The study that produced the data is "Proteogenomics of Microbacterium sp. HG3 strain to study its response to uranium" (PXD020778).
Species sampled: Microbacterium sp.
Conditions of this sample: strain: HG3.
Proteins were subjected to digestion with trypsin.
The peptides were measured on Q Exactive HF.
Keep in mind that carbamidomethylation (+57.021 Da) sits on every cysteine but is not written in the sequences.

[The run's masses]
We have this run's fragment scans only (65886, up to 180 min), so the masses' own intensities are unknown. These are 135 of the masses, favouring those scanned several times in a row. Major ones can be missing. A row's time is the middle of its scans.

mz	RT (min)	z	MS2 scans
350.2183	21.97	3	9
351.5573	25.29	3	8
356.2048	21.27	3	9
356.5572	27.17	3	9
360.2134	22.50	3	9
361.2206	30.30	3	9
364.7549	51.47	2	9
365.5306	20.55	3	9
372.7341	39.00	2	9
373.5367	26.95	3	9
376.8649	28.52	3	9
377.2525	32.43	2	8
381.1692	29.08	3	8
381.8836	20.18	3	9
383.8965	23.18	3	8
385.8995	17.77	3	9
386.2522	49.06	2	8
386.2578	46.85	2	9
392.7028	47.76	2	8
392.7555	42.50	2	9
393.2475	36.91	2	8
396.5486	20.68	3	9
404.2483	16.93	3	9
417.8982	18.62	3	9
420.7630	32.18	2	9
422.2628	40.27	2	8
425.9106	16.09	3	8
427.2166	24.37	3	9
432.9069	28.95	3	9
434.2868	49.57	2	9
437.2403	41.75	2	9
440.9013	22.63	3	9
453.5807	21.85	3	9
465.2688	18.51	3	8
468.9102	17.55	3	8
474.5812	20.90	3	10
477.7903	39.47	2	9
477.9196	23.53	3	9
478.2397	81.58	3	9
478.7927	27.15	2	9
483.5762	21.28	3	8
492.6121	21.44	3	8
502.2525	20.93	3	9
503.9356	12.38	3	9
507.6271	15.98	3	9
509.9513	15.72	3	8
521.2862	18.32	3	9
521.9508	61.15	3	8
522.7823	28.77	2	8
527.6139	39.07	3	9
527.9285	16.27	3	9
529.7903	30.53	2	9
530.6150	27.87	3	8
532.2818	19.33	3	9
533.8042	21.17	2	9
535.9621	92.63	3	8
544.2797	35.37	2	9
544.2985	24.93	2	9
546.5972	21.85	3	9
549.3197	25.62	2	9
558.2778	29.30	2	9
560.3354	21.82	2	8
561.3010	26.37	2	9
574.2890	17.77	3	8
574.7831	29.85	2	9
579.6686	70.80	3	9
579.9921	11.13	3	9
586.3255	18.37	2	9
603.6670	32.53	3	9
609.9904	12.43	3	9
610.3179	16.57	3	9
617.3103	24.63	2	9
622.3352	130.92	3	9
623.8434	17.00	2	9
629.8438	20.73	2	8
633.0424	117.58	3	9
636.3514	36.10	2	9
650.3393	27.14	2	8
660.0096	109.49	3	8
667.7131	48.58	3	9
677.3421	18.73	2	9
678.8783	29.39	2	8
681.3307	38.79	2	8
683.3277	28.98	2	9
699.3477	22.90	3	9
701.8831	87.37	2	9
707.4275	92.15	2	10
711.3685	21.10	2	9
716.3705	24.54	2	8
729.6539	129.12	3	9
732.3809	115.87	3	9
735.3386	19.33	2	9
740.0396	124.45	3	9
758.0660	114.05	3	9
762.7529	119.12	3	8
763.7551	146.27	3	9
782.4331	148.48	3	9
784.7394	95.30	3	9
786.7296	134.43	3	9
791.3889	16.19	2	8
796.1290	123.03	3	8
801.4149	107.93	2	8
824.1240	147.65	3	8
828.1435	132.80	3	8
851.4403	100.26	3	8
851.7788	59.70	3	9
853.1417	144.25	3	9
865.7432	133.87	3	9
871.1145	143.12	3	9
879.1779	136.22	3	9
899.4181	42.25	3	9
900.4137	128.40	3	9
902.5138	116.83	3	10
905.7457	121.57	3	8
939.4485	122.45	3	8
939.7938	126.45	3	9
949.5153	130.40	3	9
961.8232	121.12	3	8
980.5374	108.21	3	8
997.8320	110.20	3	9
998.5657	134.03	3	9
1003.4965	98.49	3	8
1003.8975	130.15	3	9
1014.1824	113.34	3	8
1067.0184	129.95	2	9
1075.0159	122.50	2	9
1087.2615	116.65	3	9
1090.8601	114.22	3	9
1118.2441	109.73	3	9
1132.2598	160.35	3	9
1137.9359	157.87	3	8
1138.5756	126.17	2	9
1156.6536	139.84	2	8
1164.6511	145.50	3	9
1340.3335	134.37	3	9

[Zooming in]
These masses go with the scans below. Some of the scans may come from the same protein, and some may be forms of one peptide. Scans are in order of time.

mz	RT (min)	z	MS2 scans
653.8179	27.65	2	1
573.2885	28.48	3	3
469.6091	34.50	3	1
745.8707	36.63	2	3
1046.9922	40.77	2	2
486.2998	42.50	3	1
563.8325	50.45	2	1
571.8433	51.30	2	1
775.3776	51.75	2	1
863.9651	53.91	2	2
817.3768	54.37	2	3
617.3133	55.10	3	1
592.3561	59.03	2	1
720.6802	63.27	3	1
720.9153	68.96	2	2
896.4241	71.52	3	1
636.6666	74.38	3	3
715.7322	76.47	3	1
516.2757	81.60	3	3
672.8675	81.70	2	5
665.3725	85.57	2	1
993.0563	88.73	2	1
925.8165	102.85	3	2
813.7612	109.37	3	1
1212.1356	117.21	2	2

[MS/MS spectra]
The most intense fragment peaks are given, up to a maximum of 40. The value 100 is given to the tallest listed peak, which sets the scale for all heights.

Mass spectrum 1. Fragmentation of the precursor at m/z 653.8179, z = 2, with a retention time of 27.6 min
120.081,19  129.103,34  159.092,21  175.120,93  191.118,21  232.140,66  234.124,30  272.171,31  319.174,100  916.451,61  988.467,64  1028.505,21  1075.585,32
Rank 1: NFWTARPDGSR [low]
Protein: Dehydrogenase (MLI01_16410, A0A4Y4B541, Microbacterium maritypicum), if the peptide is right
Annotation:
120.081,19[immonium F]  129.103,34[?]  159.092,21[immonium W]  175.120,93[y1]  191.118,21[?]  232.140,66[?]  234.124,30[a2]  272.171,31[?]  319.174,100[y3]  916.451,61[?]  988.467,64[b8]  1028.505,21[y9-NH3]  1075.585,32[?]

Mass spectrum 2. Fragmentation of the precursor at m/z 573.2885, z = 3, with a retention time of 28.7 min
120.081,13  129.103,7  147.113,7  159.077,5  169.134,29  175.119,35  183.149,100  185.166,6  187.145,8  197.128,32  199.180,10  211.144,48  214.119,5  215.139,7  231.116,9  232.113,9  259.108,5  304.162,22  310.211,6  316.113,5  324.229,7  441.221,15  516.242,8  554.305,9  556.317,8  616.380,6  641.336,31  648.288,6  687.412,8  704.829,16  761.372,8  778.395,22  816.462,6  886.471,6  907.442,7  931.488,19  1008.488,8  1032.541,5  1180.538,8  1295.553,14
Rank 1: VPILDGDTEHSLHER [very high]
Protein: Phosphoribosylglycinamide formyltransferase (purN, A0ACD4B9G1, Microbacterium maritypicum)
Annotation:
120.081,13[?]  129.103,7[?]  147.113,7[?]  159.077,5[?]  169.134,29[a2]  175.119,35[y1]  183.149,100[internal PI-CO]  185.166,6[?]  187.145,8[?]  197.128,32[b2]  199.180,10[?]  211.144,48[internal PI]  214.119,5[?]  215.139,7[?]  231.116,9[?]  232.113,9[?]  259.108,5[?]  304.162,22[y2]  310.211,6[b3]  316.113,5[?]  324.229,7[internal PIL]  441.221,15[y3]  516.242,8[?]  554.305,9[y4]  556.317,8[?]  616.380,6[?]  641.336,31[y5]  648.288,6[y11++]  687.412,8[?]  704.829,16[y12++]  761.372,8[y13++]  778.395,22[y6]  816.462,6[?]  886.471,6[?]  907.442,7[y7]  931.488,19[?]  1008.488,8[y8]  1032.541,5[?]  1180.538,8[y10]  1295.553,14[y11]
Looks chimeric with: LTDEAVQTLR (2+), giving b2 215.139, y5 616.380, y6 687.412, y7 816.462, y8 931.488

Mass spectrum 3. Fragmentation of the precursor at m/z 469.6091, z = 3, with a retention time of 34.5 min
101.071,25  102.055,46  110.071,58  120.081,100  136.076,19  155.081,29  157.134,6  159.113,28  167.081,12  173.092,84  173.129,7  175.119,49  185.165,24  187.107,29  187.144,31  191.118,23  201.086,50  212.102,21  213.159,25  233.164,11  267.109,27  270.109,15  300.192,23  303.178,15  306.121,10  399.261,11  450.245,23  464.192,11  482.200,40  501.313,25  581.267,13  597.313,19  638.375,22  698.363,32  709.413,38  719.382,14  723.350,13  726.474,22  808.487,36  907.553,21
Rank 1: AESVIVVAHGGVIR [very high]
Protein: Histidine phosphatase family protein (NMQ05_09240, A0ACD4B1A7, Microbacterium maritypicum)
Annotation:
101.071,25[?]  102.055,46[immonium E]  110.071,58[immonium H]  120.081,100[?]  136.076,19[?]  155.081,29[?]  157.134,6[?]  159.113,28[?]  167.081,12[?]  173.092,84[a2]  173.129,7[?]  175.119,49[y1]  185.165,24[?]  187.107,29[?]  187.144,31[?]  191.118,23[?]  201.086,50[b2]  212.102,21[?]  213.159,25[?]  233.164,11[?]  267.109,27[?]  270.109,15[b3-H2O]  300.192,23[internal SVI]  303.178,15[?]  306.121,10[?]  399.261,11[internal SVIV]  450.245,23[?]  464.192,11[?]  482.200,40[?]  501.313,25[y5]  581.267,13[?]  597.313,19[?]  638.375,22[y6]  698.363,32[?]  709.413,38[y7]  719.382,14[?]  723.350,13[?]  726.474,22[?]  808.487,36[y8]  907.553,21[y9]
Looks chimeric with: HETNVQTFFQR (3+), giving b2 267.109, y2 303.178, y3 450.245, b4 482.200, b5 581.267, y4 597.313, y5 698.363

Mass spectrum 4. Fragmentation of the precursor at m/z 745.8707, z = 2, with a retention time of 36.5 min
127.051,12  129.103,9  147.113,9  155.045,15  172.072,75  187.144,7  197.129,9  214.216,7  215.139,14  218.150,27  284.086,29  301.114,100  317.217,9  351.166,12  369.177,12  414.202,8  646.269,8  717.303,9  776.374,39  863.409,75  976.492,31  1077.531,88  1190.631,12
Rank 1: GNEITLSGDTDAVAK [very high]
Annotation:
127.051,12[?]  129.103,9[y1-H2O]  147.113,9[y1]  155.045,15[b2-NH3]  172.072,75[b2]  187.144,7[internal IT-CO]  197.129,9[internal IT-H2O]  214.216,7[?]  215.139,14[internal IT]  218.150,27[y2]  284.086,29[b3-NH3]  301.114,100[b3]  317.217,9[y3]  351.166,12[?]  369.177,12[?]  414.202,8[b4]  646.269,8[?]  717.303,9[?]  776.374,39[y8]  863.409,75[y9]  976.492,31[y10]  1077.531,88[y11]  1190.631,12[y12]

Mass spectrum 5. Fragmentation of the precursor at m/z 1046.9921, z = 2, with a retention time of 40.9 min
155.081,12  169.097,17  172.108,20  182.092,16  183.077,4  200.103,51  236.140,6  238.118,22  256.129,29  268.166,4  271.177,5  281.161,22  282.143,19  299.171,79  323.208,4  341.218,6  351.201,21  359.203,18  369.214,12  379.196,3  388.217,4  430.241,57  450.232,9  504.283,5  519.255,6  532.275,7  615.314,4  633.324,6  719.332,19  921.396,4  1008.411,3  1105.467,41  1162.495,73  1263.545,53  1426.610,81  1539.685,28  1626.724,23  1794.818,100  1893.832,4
Rank 1: QAVPASIYTGPSSDSSDAPSR [very high]
Annotation:
155.081,12[internal GP]  169.097,17[internal PA]  172.108,20[a2]  182.092,16[b2-H2O]  183.077,4[b2-NH3]  200.103,51[b2]  236.140,6[?]  238.118,22[internal PAS-H2O]  256.129,29[internal PAS]  268.166,4[internal AVP]  271.177,5[a3]  281.161,22[b3-H2O]  282.143,19[b3-NH3]  299.171,79[b3]  323.208,4[?]  341.218,6[?]  351.201,21[?]  359.203,18[y3]  369.214,12[internal PASI]  379.196,3[b4-NH3]  388.217,4[?]  430.241,57[y4]  450.232,9[b5-NH3]  504.283,5[?]  519.255,6[?]  532.275,7[internal PASIY]  615.314,4[?]  633.324,6[internal PASIYT]  719.332,19[y7]  921.396,4[y9]  1008.411,3[y10]  1105.467,41[y11]  1162.495,73[y12]  1263.545,53[y13]  1426.610,81[y14]  1539.685,28[y15]  1626.724,23[y16]  1794.818,100[y18]  1893.832,4[?]

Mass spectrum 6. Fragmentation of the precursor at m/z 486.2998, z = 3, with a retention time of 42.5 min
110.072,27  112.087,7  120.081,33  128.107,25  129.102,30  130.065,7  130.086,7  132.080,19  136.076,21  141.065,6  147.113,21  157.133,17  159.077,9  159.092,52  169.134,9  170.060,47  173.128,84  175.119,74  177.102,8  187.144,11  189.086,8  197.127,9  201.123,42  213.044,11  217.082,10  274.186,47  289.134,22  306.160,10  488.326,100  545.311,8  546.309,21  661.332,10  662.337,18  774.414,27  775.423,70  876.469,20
Rank 1: no peptide assigned

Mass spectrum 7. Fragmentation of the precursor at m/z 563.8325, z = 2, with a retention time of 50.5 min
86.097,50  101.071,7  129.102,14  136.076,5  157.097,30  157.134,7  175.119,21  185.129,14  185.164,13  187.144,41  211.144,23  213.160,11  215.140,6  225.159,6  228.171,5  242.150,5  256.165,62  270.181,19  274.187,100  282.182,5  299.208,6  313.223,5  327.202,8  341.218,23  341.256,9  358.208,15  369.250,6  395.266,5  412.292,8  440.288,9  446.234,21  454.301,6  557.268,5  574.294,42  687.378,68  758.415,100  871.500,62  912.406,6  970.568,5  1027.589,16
Rank 1: VGVLALQGDVR [very high]
Protein: Pyridoxal 5'-phosphate synthase subunit PdxT (pdxT, A0A4Y4B5X1, Microbacterium maritypicum)
Annotation:
86.097,50[immonium L/I]  101.071,7[immonium Q]  129.102,14[a2]  136.076,5[?]  157.097,30[b2]  157.134,7[internal LA-CO]  175.119,21[y1]  185.129,14[internal LA]  185.164,13[internal VL-CO]  187.144,41[?]  211.144,23[?]  213.160,11[internal VL]  215.140,6[?]  225.159,6[?]  228.171,5[a3]  242.150,5[internal LQ]  256.165,62[b3]  270.181,19[internal GVL]  274.187,100[y2]  282.182,5[?]  299.208,6[?]  313.223,5[?]  327.202,8[?]  341.218,23[internal GVLA]  341.256,9[a4]  358.208,15[?]  369.250,6[b4]  395.266,5[?]  412.292,8[a5]  440.288,9[b5]  446.234,21[y4]  454.301,6[?]  557.268,5[y5-NH3]  574.294,42[y5]  687.378,68[y6]  758.415,100[y7]  871.500,62[y8]  912.406,6[?]  970.568,5[y9]  1027.589,16[y10]

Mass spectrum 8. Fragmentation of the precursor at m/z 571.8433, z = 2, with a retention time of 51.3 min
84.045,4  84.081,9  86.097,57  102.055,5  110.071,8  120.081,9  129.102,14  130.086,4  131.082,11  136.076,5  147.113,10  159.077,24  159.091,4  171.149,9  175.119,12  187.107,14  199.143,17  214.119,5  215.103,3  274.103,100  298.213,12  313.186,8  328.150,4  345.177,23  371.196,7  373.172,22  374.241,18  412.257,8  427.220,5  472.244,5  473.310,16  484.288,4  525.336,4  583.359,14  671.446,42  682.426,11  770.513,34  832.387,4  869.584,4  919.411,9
Rank 1: TGDVVVVVNIK [very high]
Protein: Dehydrogenase (MLI01_16410, A0A4Y4B541, Microbacterium maritypicum)
Annotation:
84.045,4[?]  84.081,9[immonium K-NH3]  86.097,57[immonium L/I]  102.055,5[?]  110.071,8[?]  120.081,9[?]  129.102,14[y1-H2O]  130.086,4[y1-NH3]  131.082,11[a2]  136.076,5[?]  147.113,10[y1]  159.077,24[b2]  159.091,4[?]  171.149,9[internal VV-CO]  175.119,12[?]  187.107,14[internal DV-CO]  199.143,17[internal VV]  214.119,5[internal VN]  215.103,3[internal DV]  274.103,100[b3]  298.213,12[internal VVV]  313.186,8[internal VVN]  328.150,4[?]  345.177,23[a4]  371.196,7[internal GDVV]  373.172,22[b4]  374.241,18[y3]  412.257,8[internal VVVN]  427.220,5[?]  472.244,5[b5]  473.310,16[y4]  484.288,4[y9-NH3++]  525.336,4[?]  583.359,14[?]  671.446,42[y6]  682.426,11[?]  770.513,34[y7]  832.387,4[?]  869.584,4[y8]  919.411,9[?]

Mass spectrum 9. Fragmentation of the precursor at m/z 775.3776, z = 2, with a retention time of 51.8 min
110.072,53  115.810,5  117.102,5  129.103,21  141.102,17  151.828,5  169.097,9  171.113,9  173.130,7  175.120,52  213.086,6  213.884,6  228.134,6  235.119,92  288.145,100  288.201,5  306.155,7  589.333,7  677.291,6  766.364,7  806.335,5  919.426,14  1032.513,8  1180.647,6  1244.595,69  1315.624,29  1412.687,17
Rank 1: HPAPDILESWNDR [very high]
Protein: Dehydrogenase (MLI01_16410, A0A4Y4B541, Microbacterium maritypicum)
Annotation:
110.072,53[immonium H]  115.810,5[?]  117.102,5[?]  129.103,21[?]  141.102,17[internal PA-CO]  151.828,5[?]  169.097,9[internal PA]  171.113,9[?]  173.130,7[?]  175.120,52[y1]  213.086,6[internal PD]  213.884,6[?]  228.134,6[?]  235.119,92[b2]  288.145,100[b3-H2O]  288.201,5[?]  306.155,7[b3]  589.333,7[?]  677.291,6[y5]  766.364,7[parent-H2O++]  806.335,5[y6]  919.426,14[y7]  1032.513,8[y8]  1180.647,6[?]  1244.595,69[y10]  1315.624,29[y11]  1412.687,17[y12]

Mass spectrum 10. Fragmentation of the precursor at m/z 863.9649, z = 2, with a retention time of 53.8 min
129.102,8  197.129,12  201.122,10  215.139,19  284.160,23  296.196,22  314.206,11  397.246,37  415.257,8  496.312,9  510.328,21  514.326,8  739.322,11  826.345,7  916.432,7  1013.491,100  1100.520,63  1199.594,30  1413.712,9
Rank 1: ITVTLVSPPTEQADQK [high]
Annotation:
129.102,8[y1-H2O]  197.129,12[b2-H2O]  201.122,10[internal TV]  215.139,19[b2]  284.160,23[internal VSP]  296.196,22[b3-H2O]  314.206,11[b3]  397.246,37[b4-H2O]  415.257,8[b4]  496.312,9[?]  510.328,21[b5-H2O]  514.326,8[?]  739.322,11[?]  826.345,7[?]  916.432,7[y8]  1013.491,100[y9]  1100.520,63[y10]  1199.594,30[y11]  1413.712,9[y13]

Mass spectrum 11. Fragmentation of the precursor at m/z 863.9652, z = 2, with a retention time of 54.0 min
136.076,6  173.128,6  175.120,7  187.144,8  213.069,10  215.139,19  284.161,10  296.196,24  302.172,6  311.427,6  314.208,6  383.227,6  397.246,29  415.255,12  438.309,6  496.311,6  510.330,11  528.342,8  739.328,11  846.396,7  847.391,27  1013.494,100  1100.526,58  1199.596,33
The same precursor as scan 10 and at about the same time. Shared peaks include that scan's b2, b3, b4, y9, y10 and y11.
Rank 1: ITVTLVSPPTEQADQK [high]
Annotation:
136.076,6[?]  173.128,6[?]  175.120,7[?]  187.144,8[a2]  213.069,10[?]  215.139,19[b2]  284.161,10[internal VSP]  296.196,24[b3-H2O]  302.172,6[internal TVT]  311.427,6[?]  314.208,6[b3]  383.227,6[?]  397.246,29[b4-H2O]  415.255,12[b4]  438.309,6[?]  496.311,6[?]  510.330,11[b5-H2O]  528.342,8[b5]  739.328,11[?]  846.396,7[?]  847.391,27[?]  1013.494,100[y9]  1100.526,58[y10]  1199.596,33[y11]

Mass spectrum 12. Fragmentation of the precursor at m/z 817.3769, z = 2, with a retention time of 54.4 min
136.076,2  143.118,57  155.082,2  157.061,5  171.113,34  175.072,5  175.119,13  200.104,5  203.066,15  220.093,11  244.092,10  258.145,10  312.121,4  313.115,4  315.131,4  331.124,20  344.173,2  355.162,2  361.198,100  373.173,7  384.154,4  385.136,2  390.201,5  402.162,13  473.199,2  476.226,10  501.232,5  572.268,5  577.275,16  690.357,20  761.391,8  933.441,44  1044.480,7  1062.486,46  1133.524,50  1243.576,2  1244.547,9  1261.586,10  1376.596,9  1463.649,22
Rank 1: AVSDQAEDGALTDWR [very high]
Protein: Nucleoside phosphorylase (F6W70_13165, A0AAD3X2L2, Microbacterium maritypicum)
Annotation:
136.076,2[?]  143.118,57[a2]  155.082,2[?]  157.061,5[?]  171.113,34[b2]  175.072,5[internal SD-CO]  175.119,13[y1]  200.104,5[internal QA]  203.066,15[internal SD]  220.093,11[?]  244.092,10[internal DQ]  258.145,10[b3]  312.121,4[?]  313.115,4[internal SDQ-H2O]  315.131,4[internal DQA]  331.124,20[internal SDQ]  344.173,2[y2-NH3]  355.162,2[b4-H2O]  361.198,100[y2]  373.173,7[b4]  384.154,4[?]  385.136,2[?]  390.201,5[?]  402.162,13[internal SDQA]  473.199,2[?]  476.226,10[y3]  501.232,5[b5]  572.268,5[b6]  577.275,16[y4]  690.357,20[y5]  761.391,8[y6]  933.441,44[y8]  1044.480,7[y9-H2O]  1062.486,46[y9]  1133.524,50[y10]  1243.576,2[y11-H2O]  1244.547,9[y11-NH3]  1261.586,10[y11]  1376.596,9[?]  1463.649,22[y13]

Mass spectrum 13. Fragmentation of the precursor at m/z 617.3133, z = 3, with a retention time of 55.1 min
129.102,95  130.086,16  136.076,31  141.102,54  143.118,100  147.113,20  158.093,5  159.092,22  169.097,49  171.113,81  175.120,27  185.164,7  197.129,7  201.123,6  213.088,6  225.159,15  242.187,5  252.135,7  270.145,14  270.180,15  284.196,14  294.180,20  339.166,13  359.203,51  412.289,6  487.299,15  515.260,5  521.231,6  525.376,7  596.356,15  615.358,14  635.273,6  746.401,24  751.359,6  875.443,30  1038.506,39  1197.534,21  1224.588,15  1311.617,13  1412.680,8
Rank 1: GIVPATSWYEMQKPSR [moderate]; or GLVPATSWYEMQKPSR [very low]
Mass alone cannot separate the I and L versions.
Annotation (best match):
129.102,95[?]  130.086,16[?]  136.076,31[immonium Y]  141.102,54[internal PA-CO]  143.118,100[a2]  147.113,20[?]  158.093,5[y1-NH3]  159.092,22[immonium W]  169.097,49[internal PA]  171.113,81[b2]  175.120,27[y1]  185.164,7[?]  197.129,7[internal VP]  201.123,6[?]  213.088,6[?]  225.159,15[?]  242.187,5[a3]  252.135,7[internal PAT-H2O]  270.145,14[internal PAT]  270.180,15[b3]  284.196,14[?]  294.180,20[?]  339.166,13[?]  359.203,51[y3]  412.289,6[?]  487.299,15[y4]  515.260,5[?]  521.231,6[?]  525.376,7[?]  596.356,15[?]  615.358,14[y5]  635.273,6[?]  746.401,24[y6]  751.359,6[?]  875.443,30[y7]  1038.506,39[y8]  1197.534,21[?]  1224.588,15[y9]  1311.617,13[y10]  1412.680,8[y11]

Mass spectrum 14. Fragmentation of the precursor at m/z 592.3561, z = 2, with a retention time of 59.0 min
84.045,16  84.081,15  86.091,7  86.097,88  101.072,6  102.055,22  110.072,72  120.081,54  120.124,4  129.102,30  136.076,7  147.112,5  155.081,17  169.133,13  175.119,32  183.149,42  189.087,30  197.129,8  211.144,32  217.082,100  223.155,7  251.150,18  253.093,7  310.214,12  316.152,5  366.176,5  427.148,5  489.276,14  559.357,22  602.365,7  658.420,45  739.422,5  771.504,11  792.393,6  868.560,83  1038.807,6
Rank 1: SEVPIVIVTAR [very high]
Protein: Sensory transduction protein RegX3 (F6W70_15595, A0AAD3X456, Microbacterium maritypicum)
Annotation:
84.045,16[immonium E-H2O]  84.081,15[?]  86.091,7[?]  86.097,88[immonium L/I]  101.072,6[?]  102.055,22[immonium E]  110.072,72[?]  120.081,54[?]  120.124,4[?]  129.102,30[?]  136.076,7[?]  147.112,5[?]  155.081,17[?]  169.133,13[internal VP-CO]  175.119,32[y1]  183.149,42[internal PI-CO]  189.087,30[a2]  197.129,8[internal VP]  211.144,32[internal PI]  217.082,100[b2]  223.155,7[?]  251.150,18[?]  253.093,7[?]  310.214,12[internal VPI]  316.152,5[b3]  366.176,5[?]  427.148,5[?]  489.276,14[?]  559.357,22[y5]  602.365,7[?]  658.420,45[y6]  739.422,5[?]  771.504,11[y7]  792.393,6[?]  868.560,83[y8]  1038.807,6[?]

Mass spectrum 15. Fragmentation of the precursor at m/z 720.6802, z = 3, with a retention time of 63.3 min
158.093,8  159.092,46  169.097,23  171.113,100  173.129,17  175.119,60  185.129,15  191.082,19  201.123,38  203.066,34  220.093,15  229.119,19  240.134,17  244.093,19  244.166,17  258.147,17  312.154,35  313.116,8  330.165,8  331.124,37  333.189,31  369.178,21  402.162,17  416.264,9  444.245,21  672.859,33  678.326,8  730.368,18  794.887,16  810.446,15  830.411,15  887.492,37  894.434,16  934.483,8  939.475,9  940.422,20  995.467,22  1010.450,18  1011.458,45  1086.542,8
Compared with scan 12, the neutral mass is about 526.28 Da heavier. Recurring here: that scan's b2, b3 and y1. Shifted by that mass: that scan's y2 to 887.492 (y7 here).
Rank 1: AVSDQAEDGALTDWREAVAR [very high]
Protein: Nucleoside phosphorylase (F6W70_13165, A0AAD3X2L2, Microbacterium maritypicum)
Annotation:
158.093,8[y1-NH3]  159.092,46[immonium W]  169.097,23[?]  171.113,100[b2]  173.129,17[?]  175.119,60[y1]  185.129,15[internal AL]  191.082,19[?]  201.123,38[?]  203.066,34[internal SD]  220.093,15[?]  229.119,19[?]  240.134,17[b3-H2O]  244.093,19[internal DQ]  244.166,17[?]  258.147,17[b3]  312.154,35[internal LTD-H2O]  313.116,8[internal SDQ-H2O]  330.165,8[internal LTD]  331.124,37[internal SDQ]  333.189,31[?]  369.178,21[?]  402.162,17[internal SDQA]  416.264,9[y4]  444.245,21[y7++]  672.859,33[y12++]  678.326,8[?]  730.368,18[y13++]  794.887,16[y14++]  810.446,15[?]  830.411,15[y15++]  887.492,37[y7]  894.434,16[y16++]  934.483,8[?]  939.475,9[?]  940.422,20[?]  995.467,22[y18++]  1010.450,18[?]  1011.458,45[?]  1086.542,8[y9-NH3]

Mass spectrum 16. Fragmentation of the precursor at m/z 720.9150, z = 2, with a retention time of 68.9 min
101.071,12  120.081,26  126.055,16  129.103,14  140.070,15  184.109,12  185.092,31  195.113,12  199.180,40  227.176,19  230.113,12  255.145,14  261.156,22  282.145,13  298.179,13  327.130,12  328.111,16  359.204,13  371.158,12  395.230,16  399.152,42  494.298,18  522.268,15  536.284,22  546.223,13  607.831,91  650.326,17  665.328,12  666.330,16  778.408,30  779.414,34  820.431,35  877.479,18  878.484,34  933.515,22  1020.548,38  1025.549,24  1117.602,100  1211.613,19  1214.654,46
Rank 1: LLPPSLVAQYSPR [very high]
Protein: Phosphoribosylglycinamide formyltransferase (purN, A0ACD4B9G1, Microbacterium maritypicum)
Annotation:
101.071,12[immonium Q]  120.081,26[?]  126.055,16[?]  129.103,14[?]  140.070,15[?]  184.109,12[?]  185.092,31[internal PS]  195.113,12[internal PP]  199.180,40[a2]  227.176,19[b2]  230.113,12[?]  255.145,14[y2-NH3]  261.156,22[?]  282.145,13[internal PPS]  298.179,13[internal PSL]  327.130,12[?]  328.111,16[?]  359.204,13[y3]  371.158,12[?]  395.230,16[internal LPPS]  399.152,42[?]  494.298,18[internal PPSLV]  522.268,15[y4]  536.284,22[?]  546.223,13[?]  607.831,91[y11++]  650.326,17[y5]  665.328,12[?]  666.330,16[?]  778.408,30[?]  779.414,34[?]  820.431,35[y7]  877.479,18[?]  878.484,34[?]  933.515,22[y8]  1020.548,38[y9]  1025.549,24[?]  1117.602,100[y10]  1211.613,19[?]  1214.654,46[y11]
Looks chimeric with: QTDAFVLEFQGGK (2+), giving b2 230.113, y3 261.156, y5 536.284, y6 665.328, y7 778.408, y8 877.479

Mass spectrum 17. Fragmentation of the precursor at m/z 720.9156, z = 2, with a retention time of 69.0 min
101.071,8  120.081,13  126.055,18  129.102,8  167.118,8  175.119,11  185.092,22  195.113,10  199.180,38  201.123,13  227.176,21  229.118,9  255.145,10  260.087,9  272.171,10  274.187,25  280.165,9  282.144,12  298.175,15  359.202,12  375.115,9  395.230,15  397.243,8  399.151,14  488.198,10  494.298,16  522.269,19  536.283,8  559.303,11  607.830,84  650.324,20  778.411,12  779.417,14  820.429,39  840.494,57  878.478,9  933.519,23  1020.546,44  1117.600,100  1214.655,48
Same precursor as scan 16 and at about the same time. The peaks in common include that scan's y4, y5, y7, y8, y9, y10, y11 and y11++.
Rank 1: LLPPSLVAQYSPR [very high]
Protein: Phosphoribosylglycinamide formyltransferase (purN, A0ACD4B9G1, Microbacterium maritypicum)
Annotation:
101.071,8[immonium Q]  120.081,13[?]  126.055,18[?]  129.102,8[?]  167.118,8[internal PP-CO]  175.119,11[y1]  185.092,22[internal PS]  195.113,10[internal PP]  199.180,38[a2]  201.123,13[internal SL]  227.176,21[b2]  229.118,9[?]  255.145,10[y2-NH3]  260.087,9[?]  272.171,10[y2]  274.187,25[?]  280.165,9[internal PSL-H2O]  282.144,12[internal PPS]  298.175,15[internal PSL]  359.202,12[y3]  375.115,9[?]  395.230,15[internal LPPS]  397.243,8[internal PSLV]  399.151,14[?]  488.198,10[?]  494.298,16[internal PPSLV]  522.269,19[y4]  536.283,8[?]  559.303,11[y10++]  607.830,84[y11++]  650.324,20[y5]  778.411,12[?]  779.417,14[?]  820.429,39[y7]  840.494,57[?]  878.478,9[?]  933.519,23[y8]  1020.546,44[y9]  1117.600,100[y10]  1214.655,48[y11]

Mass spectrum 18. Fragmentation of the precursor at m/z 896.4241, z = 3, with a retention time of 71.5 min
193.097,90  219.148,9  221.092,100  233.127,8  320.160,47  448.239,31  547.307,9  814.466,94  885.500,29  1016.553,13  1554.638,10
Rank 1: GYVFNSDEVDREPYMAPGLVTAEK [high]
Annotation:
193.097,90[a2]  219.148,9[?]  221.092,100[b2]  233.127,8[?]  320.160,47[b3]  448.239,31[y4]  547.307,9[y5]  814.466,94[y8]  885.500,29[y9]  1016.553,13[y10]  1554.638,10[?]

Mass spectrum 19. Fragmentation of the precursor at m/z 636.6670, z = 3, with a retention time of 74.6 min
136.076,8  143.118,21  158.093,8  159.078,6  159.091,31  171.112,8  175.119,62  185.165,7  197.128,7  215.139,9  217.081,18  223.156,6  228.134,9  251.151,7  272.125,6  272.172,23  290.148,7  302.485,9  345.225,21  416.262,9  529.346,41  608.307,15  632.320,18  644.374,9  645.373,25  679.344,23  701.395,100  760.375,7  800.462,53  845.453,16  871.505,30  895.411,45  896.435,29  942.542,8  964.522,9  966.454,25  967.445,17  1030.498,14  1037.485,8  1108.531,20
Rank 1: HLIDEATDAAAVGDLAGLR [very high]
Annotation:
136.076,8[?]  143.118,21[internal AV-CO]  158.093,8[y1-NH3]  159.078,6[?]  159.091,31[?]  171.112,8[internal AV]  175.119,62[y1]  185.165,7[?]  197.128,7[?]  215.139,9[?]  217.081,18[internal TD]  223.156,6[a2]  228.134,9[internal AVG]  251.151,7[b2]  272.125,6[internal VGD]  272.172,23[?]  290.148,7[?]  302.485,9[?]  345.225,21[y3]  416.262,9[y4]  529.346,41[y5]  608.307,15[b5]  632.320,18[?]  644.374,9[y6]  645.373,25[?]  679.344,23[b6]  701.395,100[y7]  760.375,7[?]  800.462,53[y8]  845.453,16[?]  871.505,30[y9]  895.411,45[b8]  896.435,29[?]  942.542,8[y10]  964.522,9[?]  966.454,25[b9]  967.445,17[?]  1030.498,14[?]  1037.485,8[b10]  1108.531,20[b11]

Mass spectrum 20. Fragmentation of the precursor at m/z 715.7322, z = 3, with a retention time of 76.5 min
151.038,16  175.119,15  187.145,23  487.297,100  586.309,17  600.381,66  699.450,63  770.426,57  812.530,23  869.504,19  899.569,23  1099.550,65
Rank 1: RFPGGALAVDDFSLVLPSRK [high]
Protein: ABC-type quaternary amine transporter (MLI01_00650, A0A4Y4B3W6, Microbacterium maritypicum)
Annotation:
151.038,16[?]  175.119,15[?]  187.145,23[?]  487.297,100[y4]  586.309,17[b6]  600.381,66[y5]  699.450,63[y6]  770.426,57[b8]  812.530,23[y7]  869.504,19[b9]  899.569,23[y8]  1099.550,65[b11]

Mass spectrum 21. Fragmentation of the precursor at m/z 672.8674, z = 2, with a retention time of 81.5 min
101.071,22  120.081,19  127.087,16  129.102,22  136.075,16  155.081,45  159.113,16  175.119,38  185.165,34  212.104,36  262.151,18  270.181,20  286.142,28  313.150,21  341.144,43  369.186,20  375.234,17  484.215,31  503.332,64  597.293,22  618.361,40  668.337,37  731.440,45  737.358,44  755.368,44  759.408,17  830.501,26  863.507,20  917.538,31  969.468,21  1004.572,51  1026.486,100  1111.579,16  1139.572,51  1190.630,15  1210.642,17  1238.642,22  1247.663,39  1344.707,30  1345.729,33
Rank 1: PGGESSVIDKLSR [high]
Protein: Pyridoxal 5'-phosphate synthase subunit PdxT (pdxT, A0A4Y4B5X1, Microbacterium maritypicum)
Annotation:
101.071,22[?]  120.081,19[?]  127.087,16[a2]  129.102,22[?]  136.075,16[?]  155.081,45[b2]  159.113,16[?]  175.119,38[y1]  185.165,34[?]  212.104,36[b3]  262.151,18[y2]  270.181,20[?]  286.142,28[?]  313.150,21[a4]  341.144,43[b4]  369.186,20[?]  375.234,17[y3]  484.215,31[?]  503.332,64[y4]  597.293,22[?]  618.361,40[y5]  668.337,37[?]  731.440,45[y6]  737.358,44[?]  755.368,44[?]  759.408,17[?]  830.501,26[y7]  863.507,20[?]  917.538,31[y8]  969.468,21[?]  1004.572,51[y9]  1026.486,100[?]  1111.579,16[?]  1139.572,51[?]  1190.630,15[y11]  1210.642,17[?]  1238.642,22[?]  1247.663,39[y12]  1344.707,30[parent]  1345.729,33[?]

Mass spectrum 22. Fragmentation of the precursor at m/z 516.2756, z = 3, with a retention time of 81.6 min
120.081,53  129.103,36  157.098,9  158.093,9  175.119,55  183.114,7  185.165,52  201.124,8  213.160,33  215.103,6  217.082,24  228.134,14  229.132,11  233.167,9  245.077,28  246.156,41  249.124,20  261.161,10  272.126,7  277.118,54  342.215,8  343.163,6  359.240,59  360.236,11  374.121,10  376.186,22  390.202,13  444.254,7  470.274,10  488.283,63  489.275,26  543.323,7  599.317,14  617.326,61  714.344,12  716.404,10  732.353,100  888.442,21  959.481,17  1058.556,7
Rank 1: VLFEVAGVDEELAR [very high]
Protein: 50S ribosomal protein L16 (rplP, A0ACD4B4L4, Microbacterium maritypicum)
Annotation:
120.081,53[immonium F]  129.103,36[internal GV-CO]  157.098,9[internal GV]  158.093,9[y1-NH3]  175.119,55[y1]  183.114,7[?]  185.165,52[a2]  201.124,8[?]  213.160,33[b2]  215.103,6[internal VD]  217.082,24[internal DE-CO]  228.134,14[internal VAG]  229.132,11[y2-NH3]  233.167,9[internal LF-CO]  245.077,28[internal DE]  246.156,41[y2]  249.124,20[internal FE-CO]  261.161,10[internal LF]  272.126,7[internal GVD]  277.118,54[internal FE]  342.215,8[b3-H2O]  343.163,6[internal AGVD]  359.240,59[y3]  360.236,11[?]  374.121,10[internal DEE]  376.186,22[internal FEV]  390.202,13[internal LFE]  444.254,7[?]  470.274,10[y4-H2O]  488.283,63[y4]  489.275,26[b4]  543.323,7[?]  599.317,14[y5-H2O]  617.326,61[y5]  714.344,12[y6-H2O]  716.404,10[b7]  732.353,100[y6]  888.442,21[y8]  959.481,17[y9]  1058.556,7[y10]

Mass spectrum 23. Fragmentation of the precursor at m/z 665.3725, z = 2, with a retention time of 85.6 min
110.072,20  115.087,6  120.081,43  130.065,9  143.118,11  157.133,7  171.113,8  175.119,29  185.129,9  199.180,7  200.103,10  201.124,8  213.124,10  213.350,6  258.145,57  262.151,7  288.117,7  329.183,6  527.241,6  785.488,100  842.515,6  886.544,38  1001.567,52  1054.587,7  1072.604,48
Rank 1: SGLADTPLSILSR [very high]
Annotation:
110.072,20[?]  115.087,6[?]  120.081,43[?]  130.065,9[?]  143.118,11[internal GL-CO]  157.133,7[internal LA-CO]  171.113,8[internal GL]  175.119,29[y1]  185.129,9[internal LA]  199.180,7[?]  200.103,10[?]  201.124,8[internal LS]  213.124,10[?]  213.350,6[?]  258.145,57[b3]  262.151,7[y2]  288.117,7[?]  329.183,6[b4]  527.241,6[b6-H2O]  785.488,100[y7]  842.515,6[?]  886.544,38[y8]  1001.567,52[y9]  1054.587,7[y10-H2O]  1072.604,48[y10]

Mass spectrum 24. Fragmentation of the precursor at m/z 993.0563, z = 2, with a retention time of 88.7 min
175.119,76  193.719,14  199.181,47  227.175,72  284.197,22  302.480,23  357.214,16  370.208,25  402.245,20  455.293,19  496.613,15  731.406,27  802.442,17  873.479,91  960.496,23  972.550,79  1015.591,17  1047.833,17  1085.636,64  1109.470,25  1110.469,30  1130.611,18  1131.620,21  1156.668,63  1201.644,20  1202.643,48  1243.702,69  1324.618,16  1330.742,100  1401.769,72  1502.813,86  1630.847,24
Rank 1: ILGAGATASSALVAASELGAVR [very high]
Annotation:
175.119,76[y1]  193.719,14[?]  199.181,47[a2]  227.175,72[b2]  284.197,22[b3]  302.480,23[?]  357.214,16[?]  370.208,25[?]  402.245,20[y4]  455.293,19[?]  496.613,15[?]  731.406,27[y7]  802.442,17[y8]  873.479,91[y9]  960.496,23[?]  972.550,79[y10]  1015.591,17[?]  1047.833,17[?]  1085.636,64[y11]  1109.470,25[?]  1110.469,30[?]  1130.611,18[?]  1131.620,21[?]  1156.668,63[y12]  1201.644,20[?]  1202.643,48[?]  1243.702,69[y13]  1324.618,16[?]  1330.742,100[y14]  1401.769,72[y15]  1502.813,86[y16]  1630.847,24[?]

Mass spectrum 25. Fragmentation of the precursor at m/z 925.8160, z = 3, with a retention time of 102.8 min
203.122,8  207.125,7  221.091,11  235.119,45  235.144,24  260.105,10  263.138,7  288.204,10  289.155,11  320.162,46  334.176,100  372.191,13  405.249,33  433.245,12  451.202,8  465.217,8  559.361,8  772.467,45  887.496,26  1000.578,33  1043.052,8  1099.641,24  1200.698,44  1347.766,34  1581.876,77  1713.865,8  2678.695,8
Rank 1: IGYVMQNSGLMPHFTVIDNVATVLR [high]
Protein: ABC-type quaternary amine transporter (MLI01_00650, A0A4Y4B3W6, Microbacterium maritypicum)
Annotation:
203.122,8[?]  207.125,7[internal PH-CO]  221.091,11[internal GY]  235.119,45[internal PH]  235.144,24[internal YV-CO]  260.105,10[internal MQ]  263.138,7[internal YV]  288.204,10[y2]  289.155,11[?]  320.162,46[internal GYV]  334.176,100[b3]  372.191,13[internal NSGL]  405.249,33[a4]  433.245,12[b4]  451.202,8[internal GYVM]  465.217,8[?]  559.361,8[y5]  772.467,45[y7]  887.496,26[y8]  1000.578,33[y9]  1043.052,8[?]  1099.641,24[y10]  1200.698,44[y11]  1347.766,34[y12]  1581.876,77[y14]  1713.865,8[?]  2678.695,8[?]

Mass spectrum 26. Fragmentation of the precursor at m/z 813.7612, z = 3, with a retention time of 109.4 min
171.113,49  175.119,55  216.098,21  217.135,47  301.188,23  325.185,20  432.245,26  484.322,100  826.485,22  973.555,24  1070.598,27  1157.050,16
Rank 1: GLAADPNILLM[Oxidation]DEPFGAVDPIVR [high]
Protein: ABC-type quaternary amine transporter (MLI01_00650, A0A4Y4B3W6, Microbacterium maritypicum)
Annotation:
171.113,49[b2]  175.119,55[y1]  216.098,21[?]  217.135,47[?]  301.188,23[?]  325.185,20[internal PNI]  432.245,26[?]  484.322,100[y4]  826.485,22[y8]  973.555,24[y9]  1070.598,27[y10]  1157.050,16[?]

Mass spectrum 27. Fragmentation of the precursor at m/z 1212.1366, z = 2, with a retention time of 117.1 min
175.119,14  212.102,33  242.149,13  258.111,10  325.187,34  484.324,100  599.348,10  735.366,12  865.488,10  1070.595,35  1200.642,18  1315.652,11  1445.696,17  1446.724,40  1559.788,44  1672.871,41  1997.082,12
Compared with scan 26, the neutral mass is about 16.00 Da lighter. The peaks in common include scan 26's y1, y4 and y10.
Rank 1: GLAADPNILLMDEPFGAVDPIVR [high]
Protein: ABC-type quaternary amine transporter (MLI01_00650, A0A4Y4B3W6, Microbacterium maritypicum)
Annotation:
175.119,14[y1]  212.102,33[internal PN]  242.149,13[b3]  258.111,10[?]  325.187,34[internal PNI]  484.324,100[y4]  599.348,10[y5]  735.366,12[b8-NH3]  865.488,10[b9]  1070.595,35[y10]  1200.642,18[?]  1315.652,11[?]  1445.696,17[y13]  1446.724,40[?]  1559.788,44[?]  1672.871,41[?]  1997.082,12[?]

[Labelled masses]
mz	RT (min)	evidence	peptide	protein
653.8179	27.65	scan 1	NFWTARPDGSR (uncertain)	Dehydrogenase (A0A4Y4B541), if the peptide is right
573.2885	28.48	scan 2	VPILDGDTEHSLHER	purN
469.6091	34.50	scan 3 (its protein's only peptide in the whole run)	AESVIVVAHGGVIR	Histidine phosphatase family protein (A0ACD4B1A7) (rests on one peptide)
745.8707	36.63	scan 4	GNEITLSGDTDAVAK	-
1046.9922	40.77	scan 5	QAVPASIYTGPSSDSSDAPSR	-
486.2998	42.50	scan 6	no label	-
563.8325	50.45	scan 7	VGVLALQGDVR	pdxT
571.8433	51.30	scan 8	TGDVVVVVNIK	Dehydrogenase (A0A4Y4B541)
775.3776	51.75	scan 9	HPAPDILESWNDR	Dehydrogenase (A0A4Y4B541)
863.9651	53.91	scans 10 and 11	ITVTLVSPPTEQADQK	-
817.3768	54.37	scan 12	AVSDQAEDGALTDWR	Nucleoside phosphorylase (A0AAD3X2L2)
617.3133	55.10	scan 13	GIVPATSWYEMQKPSR (I or L uncertain)	-
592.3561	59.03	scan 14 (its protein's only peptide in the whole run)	SEVPIVIVTAR	Sensory transduction protein RegX3 (A0AAD3X456) (rests on one peptide)
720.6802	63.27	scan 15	AVSDQAEDGALTDWREAVAR	Nucleoside phosphorylase (A0AAD3X2L2)
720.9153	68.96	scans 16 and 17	LLPPSLVAQYSPR	purN
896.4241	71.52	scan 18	GYVFNSDEVDREPYMAPGLVTAEK	-
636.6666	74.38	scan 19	HLIDEATDAAAVGDLAGLR	-
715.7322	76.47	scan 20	RFPGGALAVDDFSLVLPSRK	ABC-type quaternary amine transporter (A0A4Y4B3W6)
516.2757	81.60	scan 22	VLFEVAGVDEELAR	rplP
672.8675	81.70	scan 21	PGGESSVIDKLSR	pdxT
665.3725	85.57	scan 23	SGLADTPLSILSR	-
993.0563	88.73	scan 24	ILGAGATASSALVAASELGAVR	-
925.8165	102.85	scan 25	IGYVMQNSGLMPHFTVIDNVATVLR	ABC-type quaternary amine transporter (A0A4Y4B3W6)
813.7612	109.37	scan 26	GLAADPNILLM[Oxidation]DEPFGAVDPIVR	ABC-type quaternary amine transporter (A0A4Y4B3W6)
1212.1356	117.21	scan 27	GLAADPNILLMDEPFGAVDPIVR	ABC-type quaternary amine transporter (A0A4Y4B3W6)

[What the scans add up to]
- Scans 2, 16 and 17: 2 peptides of Phosphoribosylglycinamide formyltransferase (purN, A0ACD4B9G1, Microbacterium maritypicum). These scans cover residues 91-103 and 154-168 of its 195 residues.
- Scans 7 and 21: 2 peptides of Pyridoxal 5'-phosphate synthase subunit PdxT (pdxT, A0A4Y4B5X1, Microbacterium maritypicum). These scans cover residues 7-17 and 48-60 of its 206 residues.
- Scans 8 and 9: 2 peptides of Dehydrogenase (MLI01_16410, A0A4Y4B541, Microbacterium maritypicum). These scans cover residues 86-98 and 108-118 of its 158 residues. Scan 1 may belong here too.
- Scans 12 and 15: 2 peptides of Nucleoside phosphorylase (F6W70_13165, A0AAD3X2L2, Microbacterium maritypicum). These scans cover residues 151-170 of its 185 residues.
- Scans 20, 25, 26 and 27: 3 peptides of ABC-type quaternary amine transporter (MLI01_00650, A0A4Y4B3W6, Microbacterium maritypicum). These scans cover residues 10-29, 78-102 and 149-171 of its 290 residues.